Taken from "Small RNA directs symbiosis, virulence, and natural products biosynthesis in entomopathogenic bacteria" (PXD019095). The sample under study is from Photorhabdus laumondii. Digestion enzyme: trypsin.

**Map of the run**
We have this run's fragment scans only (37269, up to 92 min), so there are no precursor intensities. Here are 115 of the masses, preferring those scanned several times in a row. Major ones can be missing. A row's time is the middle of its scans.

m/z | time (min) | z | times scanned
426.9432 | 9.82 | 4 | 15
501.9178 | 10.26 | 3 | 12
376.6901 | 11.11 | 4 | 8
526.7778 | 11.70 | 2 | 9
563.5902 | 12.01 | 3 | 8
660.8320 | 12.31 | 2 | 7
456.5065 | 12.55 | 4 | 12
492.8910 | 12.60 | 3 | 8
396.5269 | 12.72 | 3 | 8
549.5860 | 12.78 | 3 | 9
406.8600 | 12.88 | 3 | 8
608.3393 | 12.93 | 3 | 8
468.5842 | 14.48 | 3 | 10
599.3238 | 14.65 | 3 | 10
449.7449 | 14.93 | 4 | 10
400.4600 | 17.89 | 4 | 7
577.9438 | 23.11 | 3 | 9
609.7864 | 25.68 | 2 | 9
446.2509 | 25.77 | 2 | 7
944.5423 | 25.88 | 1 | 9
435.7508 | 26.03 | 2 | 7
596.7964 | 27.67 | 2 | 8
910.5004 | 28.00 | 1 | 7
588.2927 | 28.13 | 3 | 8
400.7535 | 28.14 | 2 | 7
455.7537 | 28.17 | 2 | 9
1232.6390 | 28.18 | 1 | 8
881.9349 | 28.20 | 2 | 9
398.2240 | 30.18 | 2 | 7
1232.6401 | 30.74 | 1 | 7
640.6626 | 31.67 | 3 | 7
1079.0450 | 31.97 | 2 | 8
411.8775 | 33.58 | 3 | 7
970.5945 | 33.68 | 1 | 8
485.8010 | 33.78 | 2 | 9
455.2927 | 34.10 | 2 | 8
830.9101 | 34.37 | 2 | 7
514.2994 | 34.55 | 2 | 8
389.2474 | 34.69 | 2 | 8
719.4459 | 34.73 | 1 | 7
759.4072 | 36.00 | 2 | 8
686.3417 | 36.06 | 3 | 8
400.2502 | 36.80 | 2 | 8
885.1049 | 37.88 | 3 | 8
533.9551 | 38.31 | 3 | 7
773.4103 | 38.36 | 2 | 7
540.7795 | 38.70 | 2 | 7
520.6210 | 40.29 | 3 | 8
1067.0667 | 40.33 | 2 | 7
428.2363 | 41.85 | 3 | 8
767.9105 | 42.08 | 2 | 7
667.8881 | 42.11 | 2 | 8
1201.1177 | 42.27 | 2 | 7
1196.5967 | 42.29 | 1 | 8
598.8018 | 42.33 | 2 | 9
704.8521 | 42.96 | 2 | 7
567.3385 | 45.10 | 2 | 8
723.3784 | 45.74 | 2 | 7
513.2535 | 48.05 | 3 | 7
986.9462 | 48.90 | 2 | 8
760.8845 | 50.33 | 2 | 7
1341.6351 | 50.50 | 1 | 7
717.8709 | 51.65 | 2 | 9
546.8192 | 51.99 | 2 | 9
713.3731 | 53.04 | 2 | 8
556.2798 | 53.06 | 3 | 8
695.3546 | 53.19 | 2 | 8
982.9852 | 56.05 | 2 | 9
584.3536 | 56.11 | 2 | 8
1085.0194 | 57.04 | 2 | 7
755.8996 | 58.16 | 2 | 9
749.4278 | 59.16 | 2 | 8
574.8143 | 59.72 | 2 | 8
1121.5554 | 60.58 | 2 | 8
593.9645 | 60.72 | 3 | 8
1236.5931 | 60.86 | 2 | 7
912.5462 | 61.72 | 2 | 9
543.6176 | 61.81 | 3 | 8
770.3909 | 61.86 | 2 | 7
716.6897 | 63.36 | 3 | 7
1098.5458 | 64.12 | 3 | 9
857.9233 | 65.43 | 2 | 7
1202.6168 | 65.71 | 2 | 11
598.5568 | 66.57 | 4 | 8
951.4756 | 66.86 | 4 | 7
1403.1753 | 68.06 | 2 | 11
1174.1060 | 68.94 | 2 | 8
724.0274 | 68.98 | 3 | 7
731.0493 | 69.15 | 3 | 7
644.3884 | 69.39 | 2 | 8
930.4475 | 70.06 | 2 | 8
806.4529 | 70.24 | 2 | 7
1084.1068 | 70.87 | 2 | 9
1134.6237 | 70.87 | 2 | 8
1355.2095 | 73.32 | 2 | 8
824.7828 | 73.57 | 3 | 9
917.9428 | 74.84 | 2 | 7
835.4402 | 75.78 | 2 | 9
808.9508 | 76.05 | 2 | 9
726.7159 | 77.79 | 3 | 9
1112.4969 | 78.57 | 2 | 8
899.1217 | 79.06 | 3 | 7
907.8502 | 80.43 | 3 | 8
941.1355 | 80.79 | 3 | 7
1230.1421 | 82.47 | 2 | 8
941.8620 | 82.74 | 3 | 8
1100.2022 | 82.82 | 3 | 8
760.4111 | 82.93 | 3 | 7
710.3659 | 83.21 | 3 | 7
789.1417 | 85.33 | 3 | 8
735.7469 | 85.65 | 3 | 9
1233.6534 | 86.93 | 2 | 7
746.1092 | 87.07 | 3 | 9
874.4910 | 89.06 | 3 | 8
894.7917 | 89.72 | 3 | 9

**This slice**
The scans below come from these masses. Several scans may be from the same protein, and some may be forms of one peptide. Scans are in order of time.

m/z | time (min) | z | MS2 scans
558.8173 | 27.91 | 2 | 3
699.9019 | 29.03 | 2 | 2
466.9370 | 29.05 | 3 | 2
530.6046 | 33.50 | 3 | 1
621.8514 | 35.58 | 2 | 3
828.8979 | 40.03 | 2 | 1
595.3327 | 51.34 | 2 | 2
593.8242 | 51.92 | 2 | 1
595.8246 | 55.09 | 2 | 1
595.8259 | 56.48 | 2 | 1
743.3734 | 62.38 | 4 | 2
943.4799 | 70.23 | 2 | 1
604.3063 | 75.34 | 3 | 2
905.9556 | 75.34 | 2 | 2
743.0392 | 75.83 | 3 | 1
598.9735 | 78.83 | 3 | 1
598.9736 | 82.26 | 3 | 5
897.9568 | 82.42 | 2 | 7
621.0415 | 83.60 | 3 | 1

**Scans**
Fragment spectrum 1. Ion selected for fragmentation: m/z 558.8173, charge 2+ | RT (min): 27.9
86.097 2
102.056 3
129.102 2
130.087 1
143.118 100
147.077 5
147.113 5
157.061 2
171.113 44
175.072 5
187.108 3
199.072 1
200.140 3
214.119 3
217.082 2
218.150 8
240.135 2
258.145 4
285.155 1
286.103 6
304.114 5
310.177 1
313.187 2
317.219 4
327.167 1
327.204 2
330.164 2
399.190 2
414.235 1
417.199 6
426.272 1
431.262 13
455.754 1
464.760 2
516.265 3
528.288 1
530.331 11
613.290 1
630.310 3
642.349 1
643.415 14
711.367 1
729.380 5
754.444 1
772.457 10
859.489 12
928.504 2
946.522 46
Peptide call: AVSSELVNVAK
P(correct): 99%
Also possible: none
Fragment ions:
86.097 2 imm. L/I
102.056 3 imm. E
129.102 2 y1-H2O
130.087 1 y1-NH3
143.118 100 a2
147.077 5 internal-SS-CO
147.113 5 y1
157.061 2 internal-SS-H2O
171.113 44 b2
175.072 5 internal-SS
187.108 3 internal-VS
199.072 1 internal-SE-H2O
200.140 3 y2-H2O
214.119 3 internal-VN
217.082 2 internal-SE
218.150 8 y2
240.135 2 b3-H2O
258.145 4 b3
285.155 1 internal-NVA
286.103 6 internal-SSE-H2O
304.114 5 internal-SSE
310.177 1 ?
313.187 2 internal-VNV
317.219 4 y3
327.167 1 b4-H2O
327.204 2 internal-LVN
330.164 2 internal-SEL
399.190 2 ?
414.235 1 y4-NH3
417.199 6 internal-SSEL
426.272 1 internal-LVNV
431.262 13 y4
455.754 1 ?
464.760 2 y9-H2O^2
516.265 3 ?
528.288 1 ?
530.331 11 y5
613.290 1 ?
630.310 3 ?
642.349 1 ?
643.415 14 y6
711.367 1 ?
729.380 5 ?
754.444 1 y7-H2O
772.457 10 y7
859.489 12 y8
928.504 2 y9-H2O
946.522 46 y9

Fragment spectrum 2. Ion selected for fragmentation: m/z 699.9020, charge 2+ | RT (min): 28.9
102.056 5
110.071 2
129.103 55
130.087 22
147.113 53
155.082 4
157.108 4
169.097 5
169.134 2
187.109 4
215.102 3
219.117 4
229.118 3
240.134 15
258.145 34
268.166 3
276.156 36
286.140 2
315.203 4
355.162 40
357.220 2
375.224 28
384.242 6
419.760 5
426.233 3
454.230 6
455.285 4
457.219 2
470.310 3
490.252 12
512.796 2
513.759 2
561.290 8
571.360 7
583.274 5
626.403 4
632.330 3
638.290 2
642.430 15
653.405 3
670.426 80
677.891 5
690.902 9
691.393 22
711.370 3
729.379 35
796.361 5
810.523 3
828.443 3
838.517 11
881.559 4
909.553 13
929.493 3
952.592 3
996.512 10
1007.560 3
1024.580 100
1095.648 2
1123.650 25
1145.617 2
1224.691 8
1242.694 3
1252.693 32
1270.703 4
Peptide call: RVTITVPAADVEK
P(correct): 99%
Also possible: none
Fragment ions:
102.056 5 imm. E
110.071 2 ?
129.103 55 y1-H2O
130.087 22 y1-NH3
147.113 53 y1
155.082 4 ?
157.108 4 ?
169.097 5 internal-PA
169.134 2 ?
187.109 4 internal-DV-CO
215.102 3 internal-DV
219.117 4 ?
229.118 3 internal-VE
240.134 15 internal-PAA
258.145 34 y2-H2O
268.166 3 internal-VPA
276.156 36 y2
286.140 2 internal-ADV
315.203 4 ?
355.162 40 internal-PAAD
357.220 2 b3
375.224 28 y3
384.242 6 b7^2
419.760 5 b8^2
426.233 3 ?
454.230 6 internal-PAADV
455.285 4 b9^2
457.219 2 ?
470.310 3 b4
490.252 12 y4
512.796 2 b10^2
513.759 2 ?
561.290 8 y5
571.360 7 b5
583.274 5 internal-PAADVE
626.403 4 ?
632.330 3 y6
638.290 2 ?
642.430 15 a6
653.405 3 b6-NH3
670.426 80 b6
677.891 5 ?
690.902 9 precursor-H2O^2
691.393 22 precursor-NH3^2
711.370 3 y7-H2O
729.379 35 y7
796.361 5 ?
810.523 3 a8
828.443 3 y8
838.517 11 b8
881.559 4 a9
909.553 13 b9
929.493 3 y9
952.592 3 ?
996.512 10 ?
1007.560 3 b10-NH3
1024.580 100 b10
1095.648 2 a11
1123.650 25 b11
1145.617 2 ?
1224.691 8 y12-H2O
1242.694 3 y12
1252.693 32 b12
1270.703 4 ?

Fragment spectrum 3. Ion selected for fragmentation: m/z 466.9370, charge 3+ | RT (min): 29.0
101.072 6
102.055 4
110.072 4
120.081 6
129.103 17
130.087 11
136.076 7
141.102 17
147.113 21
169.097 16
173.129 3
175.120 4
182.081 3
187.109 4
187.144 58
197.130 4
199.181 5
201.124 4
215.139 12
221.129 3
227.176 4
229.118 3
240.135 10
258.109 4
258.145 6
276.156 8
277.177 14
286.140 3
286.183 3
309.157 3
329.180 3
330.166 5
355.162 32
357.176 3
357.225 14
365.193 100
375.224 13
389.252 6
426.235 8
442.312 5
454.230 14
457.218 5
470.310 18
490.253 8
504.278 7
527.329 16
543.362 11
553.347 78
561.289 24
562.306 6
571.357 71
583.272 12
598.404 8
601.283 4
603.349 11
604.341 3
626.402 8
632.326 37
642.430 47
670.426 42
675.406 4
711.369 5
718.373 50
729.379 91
Same neutral mass as scan 2, at another charge and at about the same time. Shared peaks include scan 2's b6, y1, y2, y3, y4, y5, y6 and y7.
Peptide call: RVTITVPAADVEK
P(correct): 99%
Also possible: none
Fragment ions:
101.072 6 ?
102.055 4 imm. E
110.072 4 ?
120.081 6 b2-NH3^2
129.103 17 y1-H2O
130.087 11 y1-NH3
136.076 7 ?
141.102 17 internal-PA-CO
147.113 21 y1
169.097 16 internal-PA
173.129 3 internal-VT-CO
175.120 4 ?
182.081 3 ?
187.109 4 ?
187.144 58 internal-TI-CO
197.130 4 internal-VP
199.181 5 ?
201.124 4 internal-VT
215.139 12 internal-TI
221.129 3 ?
227.176 4 ?
229.118 3 internal-VE
240.135 10 internal-PAA
258.109 4 internal-AAD
258.145 6 y2-H2O
276.156 8 y2
277.177 14 b5-H2O^2
286.140 3 internal-ADV
286.183 3 b5^2
309.157 3 ?
329.180 3 ?
330.166 5 ?
355.162 32 internal-PAAD
357.176 3 internal-AADV
357.225 14 b3
365.193 100 y7^2
375.224 13 y3
389.252 6 ?
426.235 8 ?
442.312 5 a4
454.230 14 internal-PAADV
457.218 5 ?
470.310 18 b4
490.253 8 y4
504.278 7 b10-NH3^2
527.329 16 ?
543.362 11 a5
553.347 78 b5-H2O
561.289 24 y5
562.306 6 ?
571.357 71 b5
583.272 12 internal-PAADVE
598.404 8 ?
601.283 4 ?
603.349 11 ?
604.341 3 ?
626.402 8 ?
632.326 37 y6
642.430 47 a6
670.426 42 b6
675.406 4 ?
711.369 5 y7-H2O
718.373 50 ?
729.379 91 y7

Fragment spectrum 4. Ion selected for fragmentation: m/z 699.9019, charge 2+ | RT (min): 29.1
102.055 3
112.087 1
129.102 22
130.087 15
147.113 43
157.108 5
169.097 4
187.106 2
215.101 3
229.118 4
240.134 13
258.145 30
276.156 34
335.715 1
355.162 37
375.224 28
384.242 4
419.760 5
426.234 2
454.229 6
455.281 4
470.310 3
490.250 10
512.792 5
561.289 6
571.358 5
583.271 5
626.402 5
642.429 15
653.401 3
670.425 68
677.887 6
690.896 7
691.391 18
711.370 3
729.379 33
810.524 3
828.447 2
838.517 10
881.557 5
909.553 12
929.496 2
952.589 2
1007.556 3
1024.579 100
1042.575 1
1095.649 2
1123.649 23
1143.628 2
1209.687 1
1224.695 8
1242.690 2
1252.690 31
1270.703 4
Same neutral mass as scan 3, in a different charge state and at about the same time. Shared peaks include scan 3's b5, b6, y1, y2, y3, y4, y5 and y7.
Peptide call: RVTITVPAADVEK
P(correct): 99%
Also possible: none
Fragment ions:
102.055 3 imm. E
112.087 1 imm. R-NH3
129.102 22 y1-H2O
130.087 15 y1-NH3
147.113 43 y1
157.108 5 ?
169.097 4 internal-PA
187.106 2 internal-DV-CO
215.101 3 internal-DV
229.118 4 internal-VE
240.134 13 internal-PAA
258.145 30 y2-H2O
276.156 34 y2
335.715 1 b6^2
355.162 37 internal-PAAD
375.224 28 y3
384.242 4 b7^2
419.760 5 b8^2
426.234 2 ?
454.229 6 internal-PAADV
455.281 4 b9^2
470.310 3 b4
490.250 10 y4
512.792 5 b10^2
561.289 6 y5
571.358 5 b5
583.271 5 internal-PAADVE
626.402 5 ?
642.429 15 a6
653.401 3 b6-NH3
670.425 68 b6
677.887 6 ?
690.896 7 precursor-H2O^2
691.391 18 precursor-NH3^2
711.370 3 y7-H2O
729.379 33 y7
810.524 3 a8
828.447 2 y8
838.517 10 b8
881.557 5 a9
909.553 12 b9
929.496 2 y9
952.589 2 ?
1007.556 3 b10-NH3
1024.579 100 b10
1042.575 1 y10
1095.649 2 a11
1123.649 23 b11
1143.628 2 y11
1209.687 1 ?
1224.695 8 y12-H2O
1242.690 2 y12
1252.690 31 b12
1270.703 4 ?

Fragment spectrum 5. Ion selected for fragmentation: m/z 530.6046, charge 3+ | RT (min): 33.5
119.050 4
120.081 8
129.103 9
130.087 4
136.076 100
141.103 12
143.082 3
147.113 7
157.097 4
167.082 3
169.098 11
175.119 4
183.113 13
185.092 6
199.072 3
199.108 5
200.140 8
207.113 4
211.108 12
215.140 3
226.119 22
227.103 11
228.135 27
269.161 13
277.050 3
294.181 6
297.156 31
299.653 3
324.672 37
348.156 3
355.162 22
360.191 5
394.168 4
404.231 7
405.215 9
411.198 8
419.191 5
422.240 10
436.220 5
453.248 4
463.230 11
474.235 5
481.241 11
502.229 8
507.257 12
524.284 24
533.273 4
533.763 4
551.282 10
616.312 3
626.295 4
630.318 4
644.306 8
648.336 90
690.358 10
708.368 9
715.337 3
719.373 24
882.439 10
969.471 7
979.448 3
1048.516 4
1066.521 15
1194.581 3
Peptide call: INPAGAPSYAPEQFK
P(correct): 99%
Also possible: none
Fragment ions:
119.050 4 ?
120.081 8 imm. F
129.103 9 y1-H2O
130.087 4 y1-NH3
136.076 100 imm. Y
141.103 12 internal-PA-CO
143.082 3 ?
147.113 7 y1
157.097 4 internal-PS-CO
167.082 3 internal-PS-H2O
169.098 11 internal-PA
175.119 4 ?
183.113 13 ?
185.092 6 internal-PS
199.072 3 ?
199.108 5 internal-PE-CO
200.140 8 a2
207.113 4 ?
211.108 12 b2-NH3
215.140 3 ?
226.119 22 internal-PAG
227.103 11 internal-PE
228.135 27 b2
269.161 13 ?
277.050 3 ?
294.181 6 y2
297.156 31 internal-PAGA
299.653 3 ?
324.672 37 y5^2
348.156 3 internal-PSY
355.162 22 internal-PEQ
360.191 5 y6^2
394.168 4 ?
404.231 7 y3-H2O
405.215 9 y3-NH3
411.198 8 ?
419.191 5 internal-APSY
422.240 10 y3
436.220 5 b5-NH3
453.248 4 b5
463.230 11 ?
474.235 5 ?
481.241 11 internal-PAGAPS
502.229 8 internal-PEQF
507.257 12 b6-NH3
524.284 24 b6
533.273 4 y4-H2O
533.763 4 y9^2
551.282 10 y4
616.312 3 ?
626.295 4 ?
630.318 4 ?
644.306 8 ?
648.336 90 y5
690.358 10 b8-H2O
708.368 9 b8
715.337 3 ?
719.373 24 y6
882.439 10 y7
969.471 7 y8
979.448 3 ?
1048.516 4 y9-H2O
1066.521 15 y9
1194.581 3 y11

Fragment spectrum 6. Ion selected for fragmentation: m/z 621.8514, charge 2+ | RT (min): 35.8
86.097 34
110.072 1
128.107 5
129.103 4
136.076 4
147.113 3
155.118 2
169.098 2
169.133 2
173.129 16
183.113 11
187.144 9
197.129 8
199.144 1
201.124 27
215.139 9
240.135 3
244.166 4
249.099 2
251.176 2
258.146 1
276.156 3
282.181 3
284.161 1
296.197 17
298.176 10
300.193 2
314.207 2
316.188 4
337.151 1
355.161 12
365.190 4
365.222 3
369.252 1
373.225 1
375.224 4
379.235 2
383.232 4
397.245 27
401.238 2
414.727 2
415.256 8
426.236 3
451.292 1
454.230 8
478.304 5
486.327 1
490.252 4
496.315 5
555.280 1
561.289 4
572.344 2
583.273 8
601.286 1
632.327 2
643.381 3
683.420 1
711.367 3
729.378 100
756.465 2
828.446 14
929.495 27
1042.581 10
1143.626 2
Against scan 3, this peptide measures about 156.10 Da lighter. Shared peaks include scan 3's y1, y2, y3, y4, y5, y6, y7 and y7^2. Shifted by that mass: scan 3's b3 to 201.12 (b2 here), b4 to 314.21 (b3 here), b5 to 415.26 (b4 here).
Peptide call: VTITVPAADVEK
P(correct): 99%
Also possible: none
Fragment ions:
86.097 34 imm. L/I
110.072 1 ?
128.107 5 ?
129.103 4 y1-H2O
136.076 4 ?
147.113 3 y1
155.118 2 ?
169.098 2 internal-PA
169.133 2 internal-VP-CO
173.129 16 a2
183.113 11 b2-H2O
187.144 9 internal-TI-CO
197.129 8 internal-VP
199.144 1 ?
201.124 27 b2
215.139 9 internal-TI
240.135 3 internal-PAA
244.166 4 ?
249.099 2 ?
251.176 2 ?
258.146 1 y2-H2O
276.156 3 y2
282.181 3 ?
284.161 1 ?
296.197 17 b3-H2O
298.176 10 internal-TVP
300.193 2 ?
314.207 2 b3
316.188 4 internal-TIT
337.151 1 ?
355.161 12 internal-PAAD
365.190 4 y7^2
365.222 3 ?
369.252 1 ?
373.225 1 ?
375.224 4 y3
379.235 2 ?
383.232 4 ?
397.245 27 b4-H2O
401.238 2 ?
414.727 2 y8^2
415.256 8 b4
426.236 3 ?
451.292 1 ?
454.230 8 internal-PAADV
478.304 5 ?
486.327 1 ?
490.252 4 y4
496.315 5 b5-H2O
555.280 1 ?
561.289 4 y5
572.344 2 ?
583.273 8 internal-PAADVE
601.286 1 ?
632.327 2 y6
643.381 3 ?
683.420 1 ?
711.367 3 y7-H2O
729.378 100 y7
756.465 2 ?
828.446 14 y8
929.495 27 y9
1042.581 10 y10
1143.626 2 y11

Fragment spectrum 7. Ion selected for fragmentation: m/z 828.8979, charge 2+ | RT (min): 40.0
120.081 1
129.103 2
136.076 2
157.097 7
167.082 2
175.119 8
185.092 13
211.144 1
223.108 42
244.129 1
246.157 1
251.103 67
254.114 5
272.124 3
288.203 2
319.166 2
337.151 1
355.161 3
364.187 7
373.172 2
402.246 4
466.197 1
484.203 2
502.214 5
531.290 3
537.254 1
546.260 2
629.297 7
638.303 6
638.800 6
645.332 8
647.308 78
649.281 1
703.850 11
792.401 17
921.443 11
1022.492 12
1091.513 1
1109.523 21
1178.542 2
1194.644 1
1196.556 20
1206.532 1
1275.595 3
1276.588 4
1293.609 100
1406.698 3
Peptide call: SYIPSSTEFNENLR
P(correct): 99%
Also possible: none
Fragment ions:
120.081 1 imm. F
129.103 2 ?
136.076 2 imm. Y
157.097 7 internal-PS-CO
167.082 2 internal-PS-H2O
175.119 8 y1
185.092 13 internal-PS
211.144 1 internal-IP
223.108 42 a2
244.129 1 ?
246.157 1 ?
251.103 67 b2
254.114 5 internal-PSS-H2O
272.124 3 internal-PSS
288.203 2 y2
319.166 2 ?
337.151 1 ?
355.161 3 ?
364.187 7 b3
373.172 2 internal-PSST
402.246 4 y3
466.197 1 ?
484.203 2 ?
502.214 5 internal-PSSTE
531.290 3 y4
537.254 1 ?
546.260 2 y9-H2O^2
629.297 7 ?
638.303 6 y11-H2O^2
638.800 6 y11-NH3^2
645.332 8 y5
647.308 78 y11^2
649.281 1 internal-PSSTEF
703.850 11 y12^2
792.401 17 y6
921.443 11 y7
1022.492 12 y8
1091.513 1 y9-H2O
1109.523 21 y9
1178.542 2 y10-H2O
1194.644 1 ?
1196.556 20 y10
1206.532 1 ?
1275.595 3 y11-H2O
1276.588 4 y11-NH3
1293.609 100 y11
1406.698 3 y12

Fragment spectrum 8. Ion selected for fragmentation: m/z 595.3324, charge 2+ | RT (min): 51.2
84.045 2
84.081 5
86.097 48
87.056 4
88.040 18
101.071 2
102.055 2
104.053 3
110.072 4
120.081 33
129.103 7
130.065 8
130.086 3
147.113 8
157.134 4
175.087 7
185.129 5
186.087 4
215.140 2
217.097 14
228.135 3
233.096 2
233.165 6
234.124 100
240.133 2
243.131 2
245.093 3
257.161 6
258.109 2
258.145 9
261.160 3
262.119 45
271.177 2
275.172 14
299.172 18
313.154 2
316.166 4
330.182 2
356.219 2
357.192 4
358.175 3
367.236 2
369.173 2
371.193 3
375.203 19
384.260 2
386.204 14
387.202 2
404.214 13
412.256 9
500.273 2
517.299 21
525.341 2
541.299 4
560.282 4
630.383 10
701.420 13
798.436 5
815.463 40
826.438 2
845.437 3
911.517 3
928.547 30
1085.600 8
Peptide call: NFINAIIEQK
P(correct): 99%
Also possible: none
Fragment ions:
84.045 2 imm. E-H2O
84.081 5 imm. K-NH3
86.097 48 imm. L/I
87.056 4 a1
88.040 18 ?
101.071 2 imm. Q
102.055 2 imm. E
104.053 3 ?
110.072 4 ?
120.081 33 imm. F
129.103 7 y1-H2O
130.065 8 ?
130.086 3 y1-NH3
147.113 8 y1
157.134 4 internal-AI-CO
175.087 7 ?
185.129 5 internal-AI
186.087 4 internal-NA
215.140 2 internal-IE-CO
217.097 14 ?
228.135 3 internal-IN
233.096 2 ?
233.165 6 internal-FI-CO
234.124 100 a2
240.133 2 ?
243.131 2 internal-IE
245.093 3 b2-NH3
257.161 6 y2-H2O
258.109 2 internal-EQ
258.145 9 y2-NH3
261.160 3 internal-FI
262.119 45 b2
271.177 2 ?
275.172 14 y2
299.172 18 internal-INA
313.154 2 ?
316.166 4 ?
330.182 2 ?
356.219 2 internal-IIE
357.192 4 b3-H2O
358.175 3 b3-NH3
367.236 2 ?
369.173 2 ?
371.193 3 internal-IEQ
375.203 19 b3
384.260 2 ?
386.204 14 y3-H2O
387.202 2 y3-H2O iso1
404.214 13 y3
412.256 9 internal-INAI
500.273 2 y4-NH3
517.299 21 y4
525.341 2 ?
541.299 4 ?
560.282 4 b5
630.383 10 y5
701.420 13 y6
798.436 5 y7-NH3
815.463 40 y7
826.438 2 ?
845.437 3 ?
911.517 3 y8-NH3
928.547 30 y8
1085.600 8 ?

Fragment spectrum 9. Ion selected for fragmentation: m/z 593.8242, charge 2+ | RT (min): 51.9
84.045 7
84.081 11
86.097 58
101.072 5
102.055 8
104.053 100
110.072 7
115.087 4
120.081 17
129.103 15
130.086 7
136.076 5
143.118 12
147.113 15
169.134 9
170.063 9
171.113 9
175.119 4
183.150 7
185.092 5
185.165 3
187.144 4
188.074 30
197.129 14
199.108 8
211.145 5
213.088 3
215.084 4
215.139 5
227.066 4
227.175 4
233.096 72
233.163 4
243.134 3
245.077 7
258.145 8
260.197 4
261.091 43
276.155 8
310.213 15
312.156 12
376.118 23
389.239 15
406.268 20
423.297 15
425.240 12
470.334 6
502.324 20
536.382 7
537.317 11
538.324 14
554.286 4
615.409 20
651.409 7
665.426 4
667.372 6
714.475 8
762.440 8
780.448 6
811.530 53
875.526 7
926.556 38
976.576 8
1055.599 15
Peptide call: MEDPVILLEK
P(correct): 99%
Also possible: none
Fragment ions:
84.045 7 imm. E-H2O
84.081 11 imm. K-NH3
86.097 58 imm. L/I
101.072 5 ?
102.055 8 imm. E
104.053 100 imm. M
110.072 7 ?
115.087 4 ?
120.081 17 ?
129.103 15 y1-H2O
130.086 7 y1-NH3
136.076 5 ?
143.118 12 ?
147.113 15 y1
169.134 9 internal-PV-CO
170.063 9 ?
171.113 9 ?
175.119 4 ?
183.150 7 ?
185.092 5 internal-DP-CO
185.165 3 ?
187.144 4 ?
188.074 30 ?
197.129 14 internal-PV
199.108 8 ?
211.145 5 ?
213.088 3 internal-DP
215.084 4 ?
215.139 5 internal-LE-CO
227.066 4 internal-ED-H2O
227.175 4 internal-IL
233.096 72 a2
233.163 4 ?
243.134 3 internal-LE
245.077 7 internal-ED
258.145 8 y2-H2O
260.197 4 ?
261.091 43 b2
276.155 8 y2
310.213 15 internal-PVI
312.156 12 internal-DPV
376.118 23 b3
389.239 15 y3
406.268 20 y7^2
423.297 15 internal-PVIL
425.240 12 internal-DPVI
470.334 6 ?
502.324 20 y4
536.382 7 internal-PVILL
537.317 11 ?
538.324 14 ?
554.286 4 ?
615.409 20 y5
651.409 7 ?
665.426 4 internal-PVILLE
667.372 6 ?
714.475 8 y6
762.440 8 ?
780.448 6 ?
811.530 53 y7
875.526 7 ?
926.556 38 y8
976.576 8 ?
1055.599 15 y9
Looks chimeric with: IPTIYEPLIK (2+, m/z 593.86): 211.15 -> b2 | 260.20 -> y2 | 470.33 -> y4 | 762.44 -> y6 | 875.53 -> y7 | 976.58 -> y8

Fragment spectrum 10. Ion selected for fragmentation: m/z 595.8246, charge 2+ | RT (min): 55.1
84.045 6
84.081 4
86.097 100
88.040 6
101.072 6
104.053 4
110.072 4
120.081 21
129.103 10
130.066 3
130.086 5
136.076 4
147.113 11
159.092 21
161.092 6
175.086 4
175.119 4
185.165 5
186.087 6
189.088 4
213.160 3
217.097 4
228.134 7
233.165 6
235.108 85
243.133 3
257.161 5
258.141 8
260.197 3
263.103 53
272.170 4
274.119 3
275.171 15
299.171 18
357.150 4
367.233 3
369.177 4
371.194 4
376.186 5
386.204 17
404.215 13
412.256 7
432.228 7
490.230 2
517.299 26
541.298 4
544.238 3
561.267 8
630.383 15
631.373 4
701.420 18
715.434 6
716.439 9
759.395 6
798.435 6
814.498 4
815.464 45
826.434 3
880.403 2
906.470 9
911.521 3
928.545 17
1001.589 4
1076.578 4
Compared with scan 8, the neutral mass is about 0.98 Da heavier. The peaks in common include scan 8's y1, y2, y3, y4, y5, y6, y7 and y8. Shifted by that mass: scan 8's b2 to 263.10, b3 to 376.19, b5 to 561.27.
Peptide call: N[+0.9840]FINAIIEQK
P(correct): 98%
Also possible: none
Fragment ions:
84.045 6 imm. E-H2O
84.081 4 imm. K-NH3
86.097 100 imm. L/I
88.040 6 a1
101.072 6 imm. Q
104.053 4 ?
110.072 4 ?
120.081 21 imm. F
129.103 10 y1-H2O
130.066 3 ?
130.086 5 y1-NH3
136.076 4 ?
147.113 11 y1
159.092 21 ?
161.092 6 ?
175.086 4 ?
175.119 4 ?
185.165 5 ?
186.087 6 internal-NA
189.088 4 ?
213.160 3 ?
217.097 4 ?
228.134 7 internal-IN
233.165 6 ?
235.108 85 a2
243.133 3 internal-IE
257.161 5 y2-H2O
258.141 8 ?
260.197 3 ?
263.103 53 b2
272.170 4 ?
274.119 3 ?
275.171 15 y2
299.171 18 internal-INA
357.150 4 ?
367.233 3 ?
369.177 4 ?
371.194 4 internal-IEQ
376.186 5 b3
386.204 17 y3-H2O
404.215 13 y3
412.256 7 internal-INAI
432.228 7 ?
490.230 2 b4
517.299 26 y4
541.298 4 ?
544.238 3 b5-NH3
561.267 8 b5
630.383 15 y5
631.373 4 ?
701.420 18 y6
715.434 6 ?
716.439 9 ?
759.395 6 ?
798.435 6 y7-NH3
814.498 4 ?
815.464 45 y7
826.434 3 ?
880.403 2 ?
906.470 9 ?
911.521 3 y8-NH3
928.545 17 y8
1001.589 4 ?
1076.578 4 ?

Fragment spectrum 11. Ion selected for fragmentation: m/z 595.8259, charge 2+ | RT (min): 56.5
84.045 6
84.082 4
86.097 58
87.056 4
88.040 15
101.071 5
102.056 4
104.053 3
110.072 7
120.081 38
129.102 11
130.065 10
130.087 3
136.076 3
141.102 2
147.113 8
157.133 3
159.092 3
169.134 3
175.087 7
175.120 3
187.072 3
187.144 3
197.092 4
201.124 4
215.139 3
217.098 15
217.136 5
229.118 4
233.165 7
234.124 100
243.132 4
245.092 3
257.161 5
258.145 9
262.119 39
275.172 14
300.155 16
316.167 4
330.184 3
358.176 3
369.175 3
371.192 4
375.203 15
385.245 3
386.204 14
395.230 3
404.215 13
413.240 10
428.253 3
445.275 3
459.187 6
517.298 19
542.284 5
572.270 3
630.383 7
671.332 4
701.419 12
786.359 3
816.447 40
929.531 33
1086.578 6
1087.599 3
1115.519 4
The same precursor as scan 10. A modification may sit on another residue here, which would move the fragments between the two sites. The peaks in common include that scan's y1, y2, y3, y4, y5 and y6.
Peptide call: NFIN[+0.9840]AIIEQK
P(correct): 99%
Also possible: none
Fragment ions:
84.045 6 imm. E-H2O
84.082 4 imm. K-NH3
86.097 58 imm. L/I
87.056 4 a1
88.040 15 ?
101.071 5 imm. Q
102.056 4 imm. E
104.053 3 ?
110.072 7 ?
120.081 38 imm. F
129.102 11 y1-H2O
130.065 10 ?
130.087 3 y1-NH3
136.076 3 ?
141.102 2 ?
147.113 8 y1
157.133 3 ?
159.092 3 ?
169.134 3 ?
175.087 7 ?
175.120 3 ?
187.072 3 internal-N[+0.9840]A
187.144 3 ?
197.092 4 ?
201.124 4 internal-IN[+0.9840]-CO
215.139 3 internal-IE-CO
217.098 15 ?
217.136 5 ?
229.118 4 internal-IN[+0.9840]
233.165 7 ?
234.124 100 a2
243.132 4 internal-IE
245.092 3 b2-NH3
257.161 5 y2-H2O
258.145 9 y2-NH3
262.119 39 b2
275.172 14 y2
300.155 16 internal-IN[+0.9840]A
316.167 4 ?
330.184 3 ?
358.176 3 b3-NH3
369.175 3 ?
371.192 4 internal-IEQ
375.203 15 b3
385.245 3 ?
386.204 14 y3-H2O
395.230 3 ?
404.215 13 y3
413.240 10 internal-IN[+0.9840]AI
428.253 3 ?
445.275 3 ?
459.187 6 ?
517.298 19 y4
542.284 5 ?
572.270 3 ?
630.383 7 y5
671.332 4 ?
701.419 12 y6
786.359 3 ?
816.447 40 y7
929.531 33 y8
1086.578 6 ?
1087.599 3 ?
1115.519 4 ?

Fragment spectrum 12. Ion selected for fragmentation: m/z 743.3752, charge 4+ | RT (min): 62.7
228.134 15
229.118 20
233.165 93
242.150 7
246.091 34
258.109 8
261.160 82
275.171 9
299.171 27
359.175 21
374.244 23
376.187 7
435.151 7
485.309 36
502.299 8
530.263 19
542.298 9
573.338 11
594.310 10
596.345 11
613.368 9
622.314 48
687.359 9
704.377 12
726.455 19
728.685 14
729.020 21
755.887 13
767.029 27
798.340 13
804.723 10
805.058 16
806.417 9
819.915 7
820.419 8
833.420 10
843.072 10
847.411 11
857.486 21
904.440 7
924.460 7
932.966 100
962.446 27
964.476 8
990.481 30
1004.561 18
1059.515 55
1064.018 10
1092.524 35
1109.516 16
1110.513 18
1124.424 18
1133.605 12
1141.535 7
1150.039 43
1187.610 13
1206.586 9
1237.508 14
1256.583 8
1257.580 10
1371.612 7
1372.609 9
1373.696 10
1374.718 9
Peptide call: not identified

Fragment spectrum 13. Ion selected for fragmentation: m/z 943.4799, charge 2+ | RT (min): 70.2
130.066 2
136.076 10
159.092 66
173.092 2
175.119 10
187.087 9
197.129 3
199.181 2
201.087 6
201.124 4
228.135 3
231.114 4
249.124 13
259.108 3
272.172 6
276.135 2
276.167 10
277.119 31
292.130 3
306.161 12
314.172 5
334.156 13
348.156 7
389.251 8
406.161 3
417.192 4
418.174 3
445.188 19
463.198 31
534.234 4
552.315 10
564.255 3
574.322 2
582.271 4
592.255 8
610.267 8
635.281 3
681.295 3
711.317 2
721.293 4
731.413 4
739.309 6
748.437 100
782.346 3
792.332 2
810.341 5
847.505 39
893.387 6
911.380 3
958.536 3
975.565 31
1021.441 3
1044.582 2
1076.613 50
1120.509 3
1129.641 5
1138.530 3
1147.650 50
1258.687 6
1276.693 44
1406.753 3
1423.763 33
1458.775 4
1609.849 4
Peptide call: EFWFEATQVPVYITR
P(correct): 99%
Also possible: none
Fragment ions:
130.066 2 ?
136.076 10 imm. Y
159.092 66 imm. W
173.092 2 internal-AT
175.119 10 y1
187.087 9 ?
197.129 3 internal-VP
199.181 2 ?
201.087 6 internal-EA
201.124 4 ?
228.135 3 internal-QV
231.114 4 ?
249.124 13 a2
259.108 3 b2-H2O
272.172 6 ?
276.135 2 ?
276.167 10 y2
277.119 31 b2
292.130 3 ?
306.161 12 internal-FW-CO
314.172 5 ?
334.156 13 internal-FW
348.156 7 internal-FEA
389.251 8 y3
406.161 3 ?
417.192 4 ?
418.174 3 ?
445.188 19 b3-H2O
463.198 31 b3
534.234 4 internal-WFEA
552.315 10 y4
564.255 3 ?
574.322 2 internal-PVYIT
582.271 4 a4
592.255 8 b4-H2O
610.267 8 b4
635.281 3 ?
681.295 3 ?
711.317 2 a5
721.293 4 b5-H2O
731.413 4 y6-NH3
739.309 6 b5
748.437 100 y6
782.346 3 a6
792.332 2 b6-H2O
810.341 5 b6
847.505 39 y7
893.387 6 b7-H2O
911.380 3 ?
958.536 3 y8-NH3
975.565 31 y8
1021.441 3 b8-H2O
1044.582 2 ?
1076.613 50 y9
1120.509 3 b9-H2O
1129.641 5 y10-H2O
1138.530 3 b9
1147.650 50 y10
1258.687 6 y11-H2O
1276.693 44 y11
1406.753 3 ?
1423.763 33 y12
1458.775 4 ?
1609.849 4 y13

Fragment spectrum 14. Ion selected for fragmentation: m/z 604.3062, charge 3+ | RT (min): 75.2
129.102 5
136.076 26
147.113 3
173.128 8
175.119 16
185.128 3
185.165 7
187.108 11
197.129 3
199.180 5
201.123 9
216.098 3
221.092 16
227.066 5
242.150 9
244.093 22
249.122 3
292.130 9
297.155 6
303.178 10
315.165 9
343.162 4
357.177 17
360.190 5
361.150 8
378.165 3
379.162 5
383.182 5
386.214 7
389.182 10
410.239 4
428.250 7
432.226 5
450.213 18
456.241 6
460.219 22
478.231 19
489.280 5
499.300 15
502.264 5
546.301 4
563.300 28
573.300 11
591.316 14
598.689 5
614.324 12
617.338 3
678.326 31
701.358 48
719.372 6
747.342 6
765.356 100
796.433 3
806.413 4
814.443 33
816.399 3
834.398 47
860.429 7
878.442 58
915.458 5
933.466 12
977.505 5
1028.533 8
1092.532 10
Peptide call: YGASVIQDVLSDLM[+15.9949]QR
P(correct): 99%
Also possible: none
Fragment ions:
129.102 5 ?
136.076 26 imm. Y
147.113 3 ?
173.128 8 internal-LS-CO
175.119 16 y1
185.128 3 ?
185.165 7 ?
187.108 11 internal-SV
197.129 3 ?
199.180 5 ?
201.123 9 internal-LS
216.098 3 internal-GAS
221.092 16 b2
227.066 5 ?
242.150 9 internal-IQ
244.093 22 internal-QD
249.122 3 ?
292.130 9 b3
297.155 6 ?
303.178 10 y2
315.165 9 internal-GASV
343.162 4 internal-QDV
357.177 17 internal-IQD
360.190 5 ?
361.150 8 b4-H2O
378.165 3 ?
379.162 5 b4
383.182 5 y6^2
386.214 7 y3-CH4SO
389.182 10 internal-LM[+15.9949]Q
410.239 4 ?
428.250 7 internal-SVIQ
432.226 5 ?
450.213 18 y3
456.241 6 internal-VIQD
460.219 22 b5-H2O
478.231 19 b5
489.280 5 ?
499.300 15 y4-CH4SO
502.264 5 ?
546.301 4 ?
563.300 28 y4
573.300 11 b6-H2O
591.316 14 b6
598.689 5 ?
614.324 12 y5-CH4SO
617.338 3 ?
678.326 31 y5
701.358 48 b7-H2O
719.372 6 b7
747.342 6 y6-H2O
765.356 100 y6
796.433 3 ?
806.413 4 a8
814.443 33 y7-CH4SO
816.399 3 ?
834.398 47 b8
860.429 7 y7-H2O
878.442 58 y7
915.458 5 b9-H2O
933.466 12 b9
977.505 5 y8
1028.533 8 b10-H2O
1092.532 10 y9

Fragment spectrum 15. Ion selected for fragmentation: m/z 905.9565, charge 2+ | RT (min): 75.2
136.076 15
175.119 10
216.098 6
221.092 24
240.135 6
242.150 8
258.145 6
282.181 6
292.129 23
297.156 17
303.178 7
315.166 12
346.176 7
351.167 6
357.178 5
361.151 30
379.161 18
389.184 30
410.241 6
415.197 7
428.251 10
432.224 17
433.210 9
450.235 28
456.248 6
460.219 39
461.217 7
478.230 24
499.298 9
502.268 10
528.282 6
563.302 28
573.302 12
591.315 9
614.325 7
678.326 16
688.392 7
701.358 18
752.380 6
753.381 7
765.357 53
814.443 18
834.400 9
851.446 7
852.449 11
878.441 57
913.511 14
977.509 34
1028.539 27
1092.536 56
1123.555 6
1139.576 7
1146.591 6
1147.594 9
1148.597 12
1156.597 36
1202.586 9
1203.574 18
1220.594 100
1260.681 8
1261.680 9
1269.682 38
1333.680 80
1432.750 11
The same neutral mass as scan 14, at another charge and at about the same time. Recurring here: scan 14's y1, y2, y4, y5, y6, y7, y8 and y9.
Peptide call: YGASVIQDVLSDLM[+15.9949]QR
P(correct): 99%
Also possible: none
Fragment ions:
136.076 15 imm. Y
175.119 10 y1
216.098 6 internal-GAS
221.092 24 b2
240.135 6 internal-ASV-H2O
242.150 8 internal-IQ
258.145 6 internal-ASV
282.181 6 ?
292.129 23 b3
297.156 17 ?
303.178 7 y2
315.166 12 internal-GASV
346.176 7 ?
351.167 6 a4
357.178 5 internal-IQD
361.151 30 b4-H2O
379.161 18 b4
389.184 30 internal-LM[+15.9949]Q
410.241 6 ?
415.197 7 ?
428.251 10 internal-SVIQ
432.224 17 ?
433.210 9 ?
450.235 28 a5
456.248 6 internal-VIQD
460.219 39 b5-H2O
461.217 7 b5-H2O iso1
478.230 24 b5
499.298 9 y4-CH4SO
502.268 10 ?
528.282 6 ?
563.302 28 y4
573.302 12 b6-H2O
591.315 9 b6
614.325 7 y5-CH4SO
678.326 16 y5
688.392 7 ?
701.358 18 b7-H2O
752.380 6 ?
753.381 7 ?
765.357 53 y6
814.443 18 y7-CH4SO
834.400 9 b8
851.446 7 ?
852.449 11 ?
878.441 57 y7
913.511 14 y8-CH4SO
977.509 34 y8
1028.539 27 b10-H2O
1092.536 56 y9
1123.555 6 ?
1139.576 7 ?
1146.591 6 ?
1147.594 9 ?
1148.597 12 ?
1156.597 36 y10-CH4SO
1202.586 9 y10-H2O
1203.574 18 y10-NH3
1220.594 100 y10
1260.681 8 ?
1261.680 9 ?
1269.682 38 y11-CH4SO
1333.680 80 y11
1432.750 11 y12

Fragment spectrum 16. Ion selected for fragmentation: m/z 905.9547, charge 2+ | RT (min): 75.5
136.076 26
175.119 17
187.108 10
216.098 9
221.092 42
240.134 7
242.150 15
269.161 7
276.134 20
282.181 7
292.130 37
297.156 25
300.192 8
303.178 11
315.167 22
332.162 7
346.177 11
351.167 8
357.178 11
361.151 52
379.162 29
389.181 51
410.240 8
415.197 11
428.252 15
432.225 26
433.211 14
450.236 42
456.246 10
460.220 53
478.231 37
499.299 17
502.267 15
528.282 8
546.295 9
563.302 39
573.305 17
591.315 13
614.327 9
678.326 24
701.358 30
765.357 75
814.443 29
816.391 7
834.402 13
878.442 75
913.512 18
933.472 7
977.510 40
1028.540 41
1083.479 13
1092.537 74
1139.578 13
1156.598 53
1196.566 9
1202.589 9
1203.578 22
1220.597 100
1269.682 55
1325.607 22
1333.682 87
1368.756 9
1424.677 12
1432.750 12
Same neutral mass as scan 14, in a different charge state and at about the same time. Shared peaks include scan 14's y1, y2, y4, y5, y6, y7, y8 and y9.
Peptide call: YGASVIQDVLSDLM[+15.9949]QR
P(correct): 99%
Also possible: none
Fragment ions:
136.076 26 imm. Y
175.119 17 y1
187.108 10 internal-SV
216.098 9 internal-GAS
221.092 42 b2
240.134 7 ?
242.150 15 internal-IQ
269.161 7 ?
276.134 20 ?
282.181 7 internal-SVI-H2O
292.130 37 b3
297.156 25 ?
300.192 8 internal-SVI
303.178 11 y2
315.167 22 internal-GASV
332.162 7 ?
346.177 11 ?
351.167 8 a4
357.178 11 internal-IQD
361.151 52 b4-H2O
379.162 29 b4
389.181 51 internal-LM[+15.9949]Q
410.240 8 ?
415.197 11 ?
428.252 15 internal-SVIQ
432.225 26 ?
433.211 14 ?
450.236 42 a5
456.246 10 internal-VIQD
460.220 53 b5-H2O
478.231 37 b5
499.299 17 y4-CH4SO
502.267 15 ?
528.282 8 ?
546.295 9 ?
563.302 39 y4
573.305 17 b6-H2O
591.315 13 b6
614.327 9 y5-CH4SO
678.326 24 y5
701.358 30 b7-H2O
765.357 75 y6
814.443 29 y7-CH4SO
816.391 7 b8-H2O
834.402 13 b8
878.442 75 y7
913.512 18 y8-CH4SO
933.472 7 b9
977.510 40 y8
1028.540 41 b10-H2O
1083.479 13 ?
1092.537 74 y9
1139.578 13 ?
1156.598 53 y10-CH4SO
1196.566 9 ?
1202.589 9 y10-H2O
1203.578 22 y10-NH3
1220.597 100 y10
1269.682 55 y11-CH4SO
1325.607 22 ?
1333.682 87 y11
1368.756 9 y12-CH4SO
1424.677 12 ?
1432.750 12 y12
Looks chimeric with: FGALVELNC[+57.0215]ETDFVAK (2+, m/z 906.95): 276.13 -> b3 | 1083.48 -> y9 | 1196.57 -> y10 | 1325.61 -> y11 | 1424.68 -> y12

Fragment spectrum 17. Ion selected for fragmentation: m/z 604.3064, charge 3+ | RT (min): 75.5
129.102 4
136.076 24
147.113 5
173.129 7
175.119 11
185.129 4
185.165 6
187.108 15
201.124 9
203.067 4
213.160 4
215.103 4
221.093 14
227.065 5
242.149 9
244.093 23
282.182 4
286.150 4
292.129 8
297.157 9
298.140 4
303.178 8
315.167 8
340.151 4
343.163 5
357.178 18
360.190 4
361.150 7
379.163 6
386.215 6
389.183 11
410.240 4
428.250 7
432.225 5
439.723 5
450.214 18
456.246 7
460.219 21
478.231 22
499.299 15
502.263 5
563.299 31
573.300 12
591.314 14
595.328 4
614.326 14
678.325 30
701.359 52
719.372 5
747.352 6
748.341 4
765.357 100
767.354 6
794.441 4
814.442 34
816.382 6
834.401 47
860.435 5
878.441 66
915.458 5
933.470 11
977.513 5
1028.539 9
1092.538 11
Same precursor as scan 14 and at about the same time. Shared peaks include scan 14's y2, y3, y4, y5, y6, y7, y8 and y9.
Peptide call: YGASVIQDVLSDLM[+15.9949]QR
P(correct): 99%
Also possible: none
Fragment ions:
129.102 4 ?
136.076 24 imm. Y
147.113 5 ?
173.129 7 internal-LS-CO
175.119 11 y1
185.129 4 ?
185.165 6 internal-VI-CO
187.108 15 internal-SV
201.124 9 internal-LS
203.067 4 internal-SD
213.160 4 internal-VI
215.103 4 internal-DV
221.093 14 b2
227.065 5 ?
242.149 9 internal-IQ
244.093 23 internal-QD
282.182 4 ?
286.150 4 y2-NH3
292.129 8 b3
297.157 9 ?
298.140 4 ?
303.178 8 y2
315.167 8 internal-GASV
340.151 4 ?
343.163 5 internal-QDV
357.178 18 internal-IQD
360.190 4 ?
361.150 7 b4-H2O
379.163 6 b4
386.215 6 y3-CH4SO
389.183 11 internal-LM[+15.9949]Q
410.240 4 ?
428.250 7 internal-SVIQ
432.225 5 ?
439.723 5 y7^2
450.214 18 y3
456.246 7 internal-VIQD
460.219 21 b5-H2O
478.231 22 b5
499.299 15 y4-CH4SO
502.263 5 ?
563.299 31 y4
573.300 12 b6-H2O
591.314 14 b6
595.328 4 ?
614.326 14 y5-CH4SO
678.325 30 y5
701.359 52 b7-H2O
719.372 5 b7
747.352 6 y6-H2O
748.341 4 ?
765.357 100 y6
767.354 6 ?
794.441 4 ?
814.442 34 y7-CH4SO
816.382 6 ?
834.401 47 b8
860.435 5 y7-H2O
878.441 66 y7
915.458 5 b9-H2O
933.470 11 b9
977.513 5 y8
1028.539 9 b10-H2O
1092.538 11 y9

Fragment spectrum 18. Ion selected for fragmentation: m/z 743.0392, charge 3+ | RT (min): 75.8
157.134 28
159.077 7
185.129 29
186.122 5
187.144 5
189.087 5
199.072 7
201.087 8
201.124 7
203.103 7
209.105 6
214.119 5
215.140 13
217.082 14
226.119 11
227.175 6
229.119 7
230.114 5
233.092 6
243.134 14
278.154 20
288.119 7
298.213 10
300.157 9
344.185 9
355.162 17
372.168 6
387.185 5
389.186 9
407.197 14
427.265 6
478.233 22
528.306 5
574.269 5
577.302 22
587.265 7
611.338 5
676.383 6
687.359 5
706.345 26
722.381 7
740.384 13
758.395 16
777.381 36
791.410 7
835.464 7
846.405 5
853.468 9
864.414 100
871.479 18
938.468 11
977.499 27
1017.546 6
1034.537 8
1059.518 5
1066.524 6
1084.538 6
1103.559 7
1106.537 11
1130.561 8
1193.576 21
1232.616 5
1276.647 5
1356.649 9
Peptide call: ALLETTELYSEISAEVAEMK
P(correct): 99%
Also possible: none
Fragment ions:
157.134 28 a2
159.077 7 internal-SA
185.129 29 b2
186.122 5 ?
187.144 5 ?
189.087 5 internal-SE-CO
199.072 7 internal-SE-H2O
201.087 8 internal-AE
201.124 7 internal-IS
203.103 7 internal-TT
209.105 6 ?
214.119 5 ?
215.140 13 internal-LE-CO
217.082 14 internal-SE
226.119 11 ?
227.175 6 internal-LL
229.119 7 internal-EV
230.114 5 ?
233.092 6 ?
243.134 14 internal-LE
278.154 20 y2
288.119 7 internal-SAE
298.213 10 b3
300.157 9 internal-AEV
344.185 9 internal-LET
355.162 17 ?
372.168 6 ?
387.185 5 internal-SAEV
389.186 9 y3-H2O
407.197 14 y3
427.265 6 ?
478.233 22 y4
528.306 5 b5
574.269 5 ?
577.302 22 y5
587.265 7 ?
611.338 5 b6-H2O
676.383 6 ?
687.359 5 ?
706.345 26 y6
722.381 7 ?
740.384 13 b7-H2O
758.395 16 b7
777.381 36 y7
791.410 7 ?
835.464 7 ?
846.405 5 y8-H2O
853.468 9 b8-H2O
864.414 100 y8
871.479 18 b8
938.468 11 ?
977.499 27 y9
1017.546 6 ?
1034.537 8 b9
1059.518 5 ?
1066.524 6 ?
1084.538 6 ?
1103.559 7 b10-H2O
1106.537 11 y10
1130.561 8 ?
1193.576 21 y11
1232.616 5 b11-H2O
1276.647 5 ?
1356.649 9 y12

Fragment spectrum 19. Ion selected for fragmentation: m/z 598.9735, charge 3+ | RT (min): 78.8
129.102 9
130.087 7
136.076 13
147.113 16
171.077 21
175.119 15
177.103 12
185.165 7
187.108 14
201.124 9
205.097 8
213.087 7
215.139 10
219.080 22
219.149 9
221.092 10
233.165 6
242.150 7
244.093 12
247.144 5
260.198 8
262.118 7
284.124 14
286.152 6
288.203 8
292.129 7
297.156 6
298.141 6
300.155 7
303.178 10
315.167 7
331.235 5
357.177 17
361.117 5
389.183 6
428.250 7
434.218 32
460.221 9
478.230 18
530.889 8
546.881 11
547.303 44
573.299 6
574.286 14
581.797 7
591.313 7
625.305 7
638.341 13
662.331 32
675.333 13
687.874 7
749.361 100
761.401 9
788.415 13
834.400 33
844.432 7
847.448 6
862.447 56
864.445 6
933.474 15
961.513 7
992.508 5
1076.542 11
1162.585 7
Against scan 16, the neutral mass is about 16.00 Da lighter. The peaks in common include scan 16's b2, b3, b5, b6, b8, b9, y1 and y2. Moved by the same mass: that scan's y4 to 547.30, y5 to 662.33, y6 to 749.36, y7 to 862.45, y8 to 961.51.
Peptide call: YGASVIQDVLSDLMQR
P(correct): 99%
Also possible: none
Fragment ions:
129.102 9 ?
130.087 7 ?
136.076 13 imm. Y
147.113 16 ?
171.077 21 ?
175.119 15 y1
177.103 12 ?
185.165 7 ?
187.108 14 internal-SV
201.124 9 internal-LS
205.097 8 ?
213.087 7 ?
215.139 10 ?
219.080 22 ?
219.149 9 ?
221.092 10 b2
233.165 6 ?
242.150 7 internal-IQ
244.093 12 internal-QD
247.144 5 ?
260.198 8 ?
262.118 7 ?
284.124 14 ?
286.152 6 y2-NH3
288.203 8 ?
292.129 7 b3
297.156 6 ?
298.141 6 ?
300.155 7 ?
303.178 10 y2
315.167 7 internal-GASV
331.235 5 ?
357.177 17 internal-IQD
361.117 5 ?
389.183 6 ?
428.250 7 internal-SVIQ
434.218 32 y3
460.221 9 b5-H2O
478.230 18 b5
530.889 8 ?
546.881 11 ?
547.303 44 y4
573.299 6 b6-H2O
574.286 14 ?
581.797 7 ?
591.313 7 b6
625.305 7 ?
638.341 13 ?
662.331 32 y5
675.333 13 ?
687.874 7 ?
749.361 100 y6
761.401 9 ?
788.415 13 ?
834.400 33 b8
844.432 7 y7-H2O
847.448 6 ?
862.447 56 y7
864.445 6 ?
933.474 15 b9
961.513 7 y8
992.508 5 ?
1076.542 11 y9
1162.585 7 ?

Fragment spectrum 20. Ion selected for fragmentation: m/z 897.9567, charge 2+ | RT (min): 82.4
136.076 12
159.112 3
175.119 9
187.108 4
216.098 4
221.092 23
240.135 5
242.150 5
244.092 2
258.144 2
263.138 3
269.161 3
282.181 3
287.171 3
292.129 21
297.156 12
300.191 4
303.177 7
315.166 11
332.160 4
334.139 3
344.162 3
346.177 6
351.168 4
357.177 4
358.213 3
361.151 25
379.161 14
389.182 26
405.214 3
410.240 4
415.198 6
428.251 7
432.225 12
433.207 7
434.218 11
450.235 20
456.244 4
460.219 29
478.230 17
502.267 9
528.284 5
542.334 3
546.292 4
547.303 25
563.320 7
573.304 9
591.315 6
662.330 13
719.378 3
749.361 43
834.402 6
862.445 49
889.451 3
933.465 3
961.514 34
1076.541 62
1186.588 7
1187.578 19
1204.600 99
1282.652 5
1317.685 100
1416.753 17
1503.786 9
Same neutral mass as scan 19, in a different charge state, but 4 min later. Recurring here: that scan's y2, y3, y4, y5, y6, y7, y8 and y9.
Peptide call: YGASVIQDVLSDLMQR
P(correct): 99%
Also possible: none
Fragment ions:
136.076 12 imm. Y
159.112 3 internal-SV-CO
175.119 9 y1
187.108 4 internal-SV
216.098 4 internal-GAS
221.092 23 b2
240.135 5 internal-ASV-H2O
242.150 5 internal-IQ
244.092 2 internal-QD
258.144 2 internal-ASV
263.138 3 ?
269.161 3 ?
282.181 3 internal-SVI-H2O
287.171 3 ?
292.129 21 b3
297.156 12 ?
300.191 4 internal-SVI
303.177 7 y2
315.166 11 internal-GASV
332.160 4 ?
334.139 3 ?
344.162 3 ?
346.177 6 ?
351.168 4 a4
357.177 4 internal-IQD
358.213 3 ?
361.151 25 b4-H2O
379.161 14 b4
389.182 26 ?
405.214 3 ?
410.240 4 ?
415.198 6 ?
428.251 7 internal-SVIQ
432.225 12 ?
433.207 7 ?
434.218 11 y3
450.235 20 a5
456.244 4 internal-VIQD
460.219 29 b5-H2O
478.230 17 b5
502.267 9 ?
528.284 5 ?
542.334 3 ?
546.292 4 ?
547.303 25 y4
563.320 7 a6
573.304 9 b6-H2O
591.315 6 b6
662.330 13 y5
719.378 3 b7
749.361 43 y6
834.402 6 b8
862.445 49 y7
889.451 3 precursor-NH3^2
933.465 3 b9
961.514 34 y8
1076.541 62 y9
1186.588 7 y10-H2O
1187.578 19 y10-NH3
1204.600 99 y10
1282.652 5 ?
1317.685 100 y11
1416.753 17 y12
1503.786 9 y13

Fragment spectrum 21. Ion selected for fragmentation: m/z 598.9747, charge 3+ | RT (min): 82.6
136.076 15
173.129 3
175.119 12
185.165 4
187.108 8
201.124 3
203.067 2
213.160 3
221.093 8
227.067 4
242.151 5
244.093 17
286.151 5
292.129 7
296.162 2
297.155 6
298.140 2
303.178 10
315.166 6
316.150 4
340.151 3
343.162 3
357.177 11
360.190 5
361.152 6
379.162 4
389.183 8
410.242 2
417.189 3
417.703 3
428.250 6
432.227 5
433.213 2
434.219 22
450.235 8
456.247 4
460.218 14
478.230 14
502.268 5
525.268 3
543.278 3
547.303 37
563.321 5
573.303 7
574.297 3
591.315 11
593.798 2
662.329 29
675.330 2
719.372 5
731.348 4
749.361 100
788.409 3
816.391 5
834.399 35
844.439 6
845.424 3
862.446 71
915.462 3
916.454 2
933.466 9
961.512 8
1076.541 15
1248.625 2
Same neutral mass as scan 20, at another charge and at about the same time. Recurring here: that scan's y2, y3, y4, y5, y6, y7, y8 and y9.
Peptide call: YGASVIQDVLSDLMQR
P(correct): 99%
Also possible: none
Fragment ions:
136.076 15 imm. Y
173.129 3 internal-LS-CO
175.119 12 y1
185.165 4 internal-VI-CO
187.108 8 internal-SV
201.124 3 internal-LS
203.067 2 internal-SD
213.160 3 internal-VI
221.093 8 b2
227.067 4 ?
242.151 5 internal-IQ
244.093 17 internal-QD
286.151 5 y2-NH3
292.129 7 b3
296.162 2 ?
297.155 6 ?
298.140 2 internal-LSD-H2O
303.178 10 y2
315.166 6 internal-GASV
316.150 4 internal-LSD
340.151 3 ?
343.162 3 internal-QDV
357.177 11 internal-IQD
360.190 5 ?
361.152 6 b4-H2O
379.162 4 b4
389.183 8 ?
410.242 2 ?
417.189 3 y3-NH3
417.703 3 ?
428.250 6 internal-SVIQ
432.227 5 ?
433.213 2 ?
434.219 22 y3
450.235 8 a5
456.247 4 internal-VIQD
460.218 14 b5-H2O
478.230 14 b5
502.268 5 ?
525.268 3 ?
543.278 3 ?
547.303 37 y4
563.321 5 a6
573.303 7 b6-H2O
574.297 3 b6-H2O iso1
591.315 11 b6
593.798 2 y10-H2O^2
662.329 29 y5
675.330 2 ?
719.372 5 b7
731.348 4 y6-H2O
749.361 100 y6
788.409 3 ?
816.391 5 b8-H2O
834.399 35 b8
844.439 6 y7-H2O
845.424 3 y7-NH3
862.446 71 y7
915.462 3 b9-H2O
916.454 2 b9-H2O iso1
933.466 9 b9
961.512 8 y8
1076.541 15 y9
1248.625 2 ?

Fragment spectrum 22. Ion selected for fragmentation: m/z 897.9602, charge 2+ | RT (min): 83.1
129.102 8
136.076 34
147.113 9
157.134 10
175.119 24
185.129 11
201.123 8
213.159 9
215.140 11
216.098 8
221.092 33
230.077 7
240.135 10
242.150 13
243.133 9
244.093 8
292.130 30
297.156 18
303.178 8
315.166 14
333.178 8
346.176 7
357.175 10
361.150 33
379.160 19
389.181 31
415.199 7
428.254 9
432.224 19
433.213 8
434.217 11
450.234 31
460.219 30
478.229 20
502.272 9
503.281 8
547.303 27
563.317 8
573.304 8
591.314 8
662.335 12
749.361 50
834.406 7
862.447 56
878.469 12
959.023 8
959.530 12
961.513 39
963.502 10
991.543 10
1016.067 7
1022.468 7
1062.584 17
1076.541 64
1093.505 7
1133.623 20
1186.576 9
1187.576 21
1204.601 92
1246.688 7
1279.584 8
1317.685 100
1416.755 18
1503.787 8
The same neutral mass as scan 21, in a different charge state and at about the same time. The peaks in common include scan 21's y2, y3, y4, y5, y6, y7, y8 and y9.
Peptide call: YGASVIQDVLSDLMQR
P(correct): 99%
Also possible: none
Fragment ions:
129.102 8 ?
136.076 34 imm. Y
147.113 9 ?
157.134 10 ?
175.119 24 y1
185.129 11 ?
201.123 8 internal-LS
213.159 9 internal-VI
215.140 11 ?
216.098 8 internal-GAS
221.092 33 b2
230.077 7 ?
240.135 10 ?
242.150 13 internal-IQ
243.133 9 ?
244.093 8 internal-QD
292.130 30 b3
297.156 18 ?
303.178 8 y2
315.166 14 internal-GASV
333.178 8 ?
346.176 7 ?
357.175 10 internal-IQD
361.150 33 b4-H2O
379.160 19 b4
389.181 31 ?
415.199 7 ?
428.254 9 internal-SVIQ
432.224 19 ?
433.213 8 ?
434.217 11 y3
450.234 31 a5
460.219 30 b5-H2O
478.229 20 b5
502.272 9 ?
503.281 8 ?
547.303 27 y4
563.317 8 a6
573.304 8 b6-H2O
591.314 8 b6
662.335 12 y5
749.361 50 y6
834.406 7 b8
862.447 56 y7
878.469 12 ?
959.023 8 ?
959.530 12 ?
961.513 39 y8
963.502 10 ?
991.543 10 ?
1016.067 7 ?
1022.468 7 ?
1062.584 17 ?
1076.541 64 y9
1093.505 7 ?
1133.623 20 ?
1186.576 9 ?
1187.576 21 y10-NH3
1204.601 92 y10
1246.688 7 ?
1279.584 8 ?
1317.685 100 y11
1416.755 18 y12
1503.787 8 y13

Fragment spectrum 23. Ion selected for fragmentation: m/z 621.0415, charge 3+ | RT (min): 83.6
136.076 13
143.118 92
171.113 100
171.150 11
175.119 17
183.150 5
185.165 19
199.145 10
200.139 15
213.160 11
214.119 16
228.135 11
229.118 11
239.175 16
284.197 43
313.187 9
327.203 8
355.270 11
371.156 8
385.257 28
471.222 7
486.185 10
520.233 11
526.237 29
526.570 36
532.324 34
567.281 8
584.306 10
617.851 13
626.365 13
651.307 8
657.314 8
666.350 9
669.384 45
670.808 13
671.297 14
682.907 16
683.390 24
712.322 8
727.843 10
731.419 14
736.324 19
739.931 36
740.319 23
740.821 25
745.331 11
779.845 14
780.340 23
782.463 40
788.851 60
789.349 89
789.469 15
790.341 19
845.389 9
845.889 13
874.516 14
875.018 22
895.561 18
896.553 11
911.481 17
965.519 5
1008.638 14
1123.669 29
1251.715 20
Peptide call: IGLVNLQDLLLHFPLR
P(correct): 99%
Also possible: none
Fragment ions:
136.076 13 ?
143.118 92 a2
171.113 100 b2
171.150 11 ?
175.119 17 y1
183.150 5 ?
185.165 19 internal-LV-CO
199.145 10 ?
200.139 15 internal-NL-CO
213.160 11 internal-LV
214.119 16 internal-VN
228.135 11 internal-NL
229.118 11 internal-DL
239.175 16 ?
284.197 43 b3
313.187 9 ?
327.203 8 internal-LVN
355.270 11 ?
371.156 8 ?
385.257 28 y3
471.222 7 internal-NLQD
486.185 10 ?
520.233 11 ?
526.237 29 ?
526.570 36 ?
532.324 34 y4
567.281 8 ?
584.306 10 ?
617.851 13 y10-NH3^2
626.365 13 y10^2
651.307 8 ?
657.314 8 ?
666.350 9 ?
669.384 45 y5
670.808 13 ?
671.297 14 ?
682.907 16 y11^2
683.390 24 ?
712.322 8 ?
727.843 10 ?
731.419 14 y12-NH3^2
736.324 19 ?
739.931 36 y12^2
740.319 23 ?
740.821 25 ?
745.331 11 ?
779.845 14 ?
780.340 23 ?
782.463 40 y6
788.851 60 ?
789.349 89 ?
789.469 15 y13^2
790.341 19 ?
845.389 9 ?
845.889 13 ?
874.516 14 y15^2
875.018 22 y15^2 iso1
895.561 18 y7
896.553 11 y7 iso1
911.481 17 ?
965.519 5 ?
1008.638 14 y8
1123.669 29 y9
1251.715 20 y10

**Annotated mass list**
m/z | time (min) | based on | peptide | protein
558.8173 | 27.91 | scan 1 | AVSSELVNVAK | tig
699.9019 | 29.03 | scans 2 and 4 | RVTITVPAADVEK | tig
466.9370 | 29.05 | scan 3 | RVTITVPAADVEK | tig
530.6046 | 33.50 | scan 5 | INPAGAPSYAPEQFK | tig
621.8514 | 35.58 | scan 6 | VTITVPAADVEK | tig
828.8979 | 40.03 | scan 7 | SYIPSSTEFNENLR | Aminoglycoside adenylyltransferase (A0A6L9JM53)
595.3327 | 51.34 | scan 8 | NFINAIIEQK | tig
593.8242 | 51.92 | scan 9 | MEDPVILLEK | Aminoglycoside adenylyltransferase (A0A6L9JM53)
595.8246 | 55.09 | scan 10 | N[+0.9840]FINAIIEQK | tig
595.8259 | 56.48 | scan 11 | NFIN[+0.9840]AIIEQK | tig
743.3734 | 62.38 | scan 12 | unlabelled | -
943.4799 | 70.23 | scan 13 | EFWFEATQVPVYITR | Aminoglycoside adenylyltransferase (A0A6L9JM53)
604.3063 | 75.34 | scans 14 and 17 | YGASVIQDVLSDLM[+15.9949]QR | tig
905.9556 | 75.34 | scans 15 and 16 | YGASVIQDVLSDLM[+15.9949]QR | tig
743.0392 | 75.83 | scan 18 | ALLETTELYSEISAEVAEMK | Aminoglycoside adenylyltransferase (A0A6L9JM53)
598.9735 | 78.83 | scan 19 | YGASVIQDVLSDLMQR | tig
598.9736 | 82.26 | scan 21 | YGASVIQDVLSDLMQR | tig
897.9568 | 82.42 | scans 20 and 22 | YGASVIQDVLSDLMQR | tig
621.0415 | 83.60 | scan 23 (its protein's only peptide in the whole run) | IGLVNLQDLLLHFPLR | recG (rests on one peptide)

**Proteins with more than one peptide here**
- Scans 1, 2, 3, 4, 5, 6, 8, 10, 11, 14, 15, 16, 17, 19, 20, 21 and 22: 6 peptides of Trigger factor (tig, Q7N0L2). These scans cover residues 14-37 and 58-98 of its 434 residues.
- Scans 7, 9, 13 and 18: 4 peptides of Aminoglycoside adenylyltransferase (GPY51_02580, A0A6L9JM53). These scans cover residues 1-10, 145-173 and 242-261 of its 283 residues.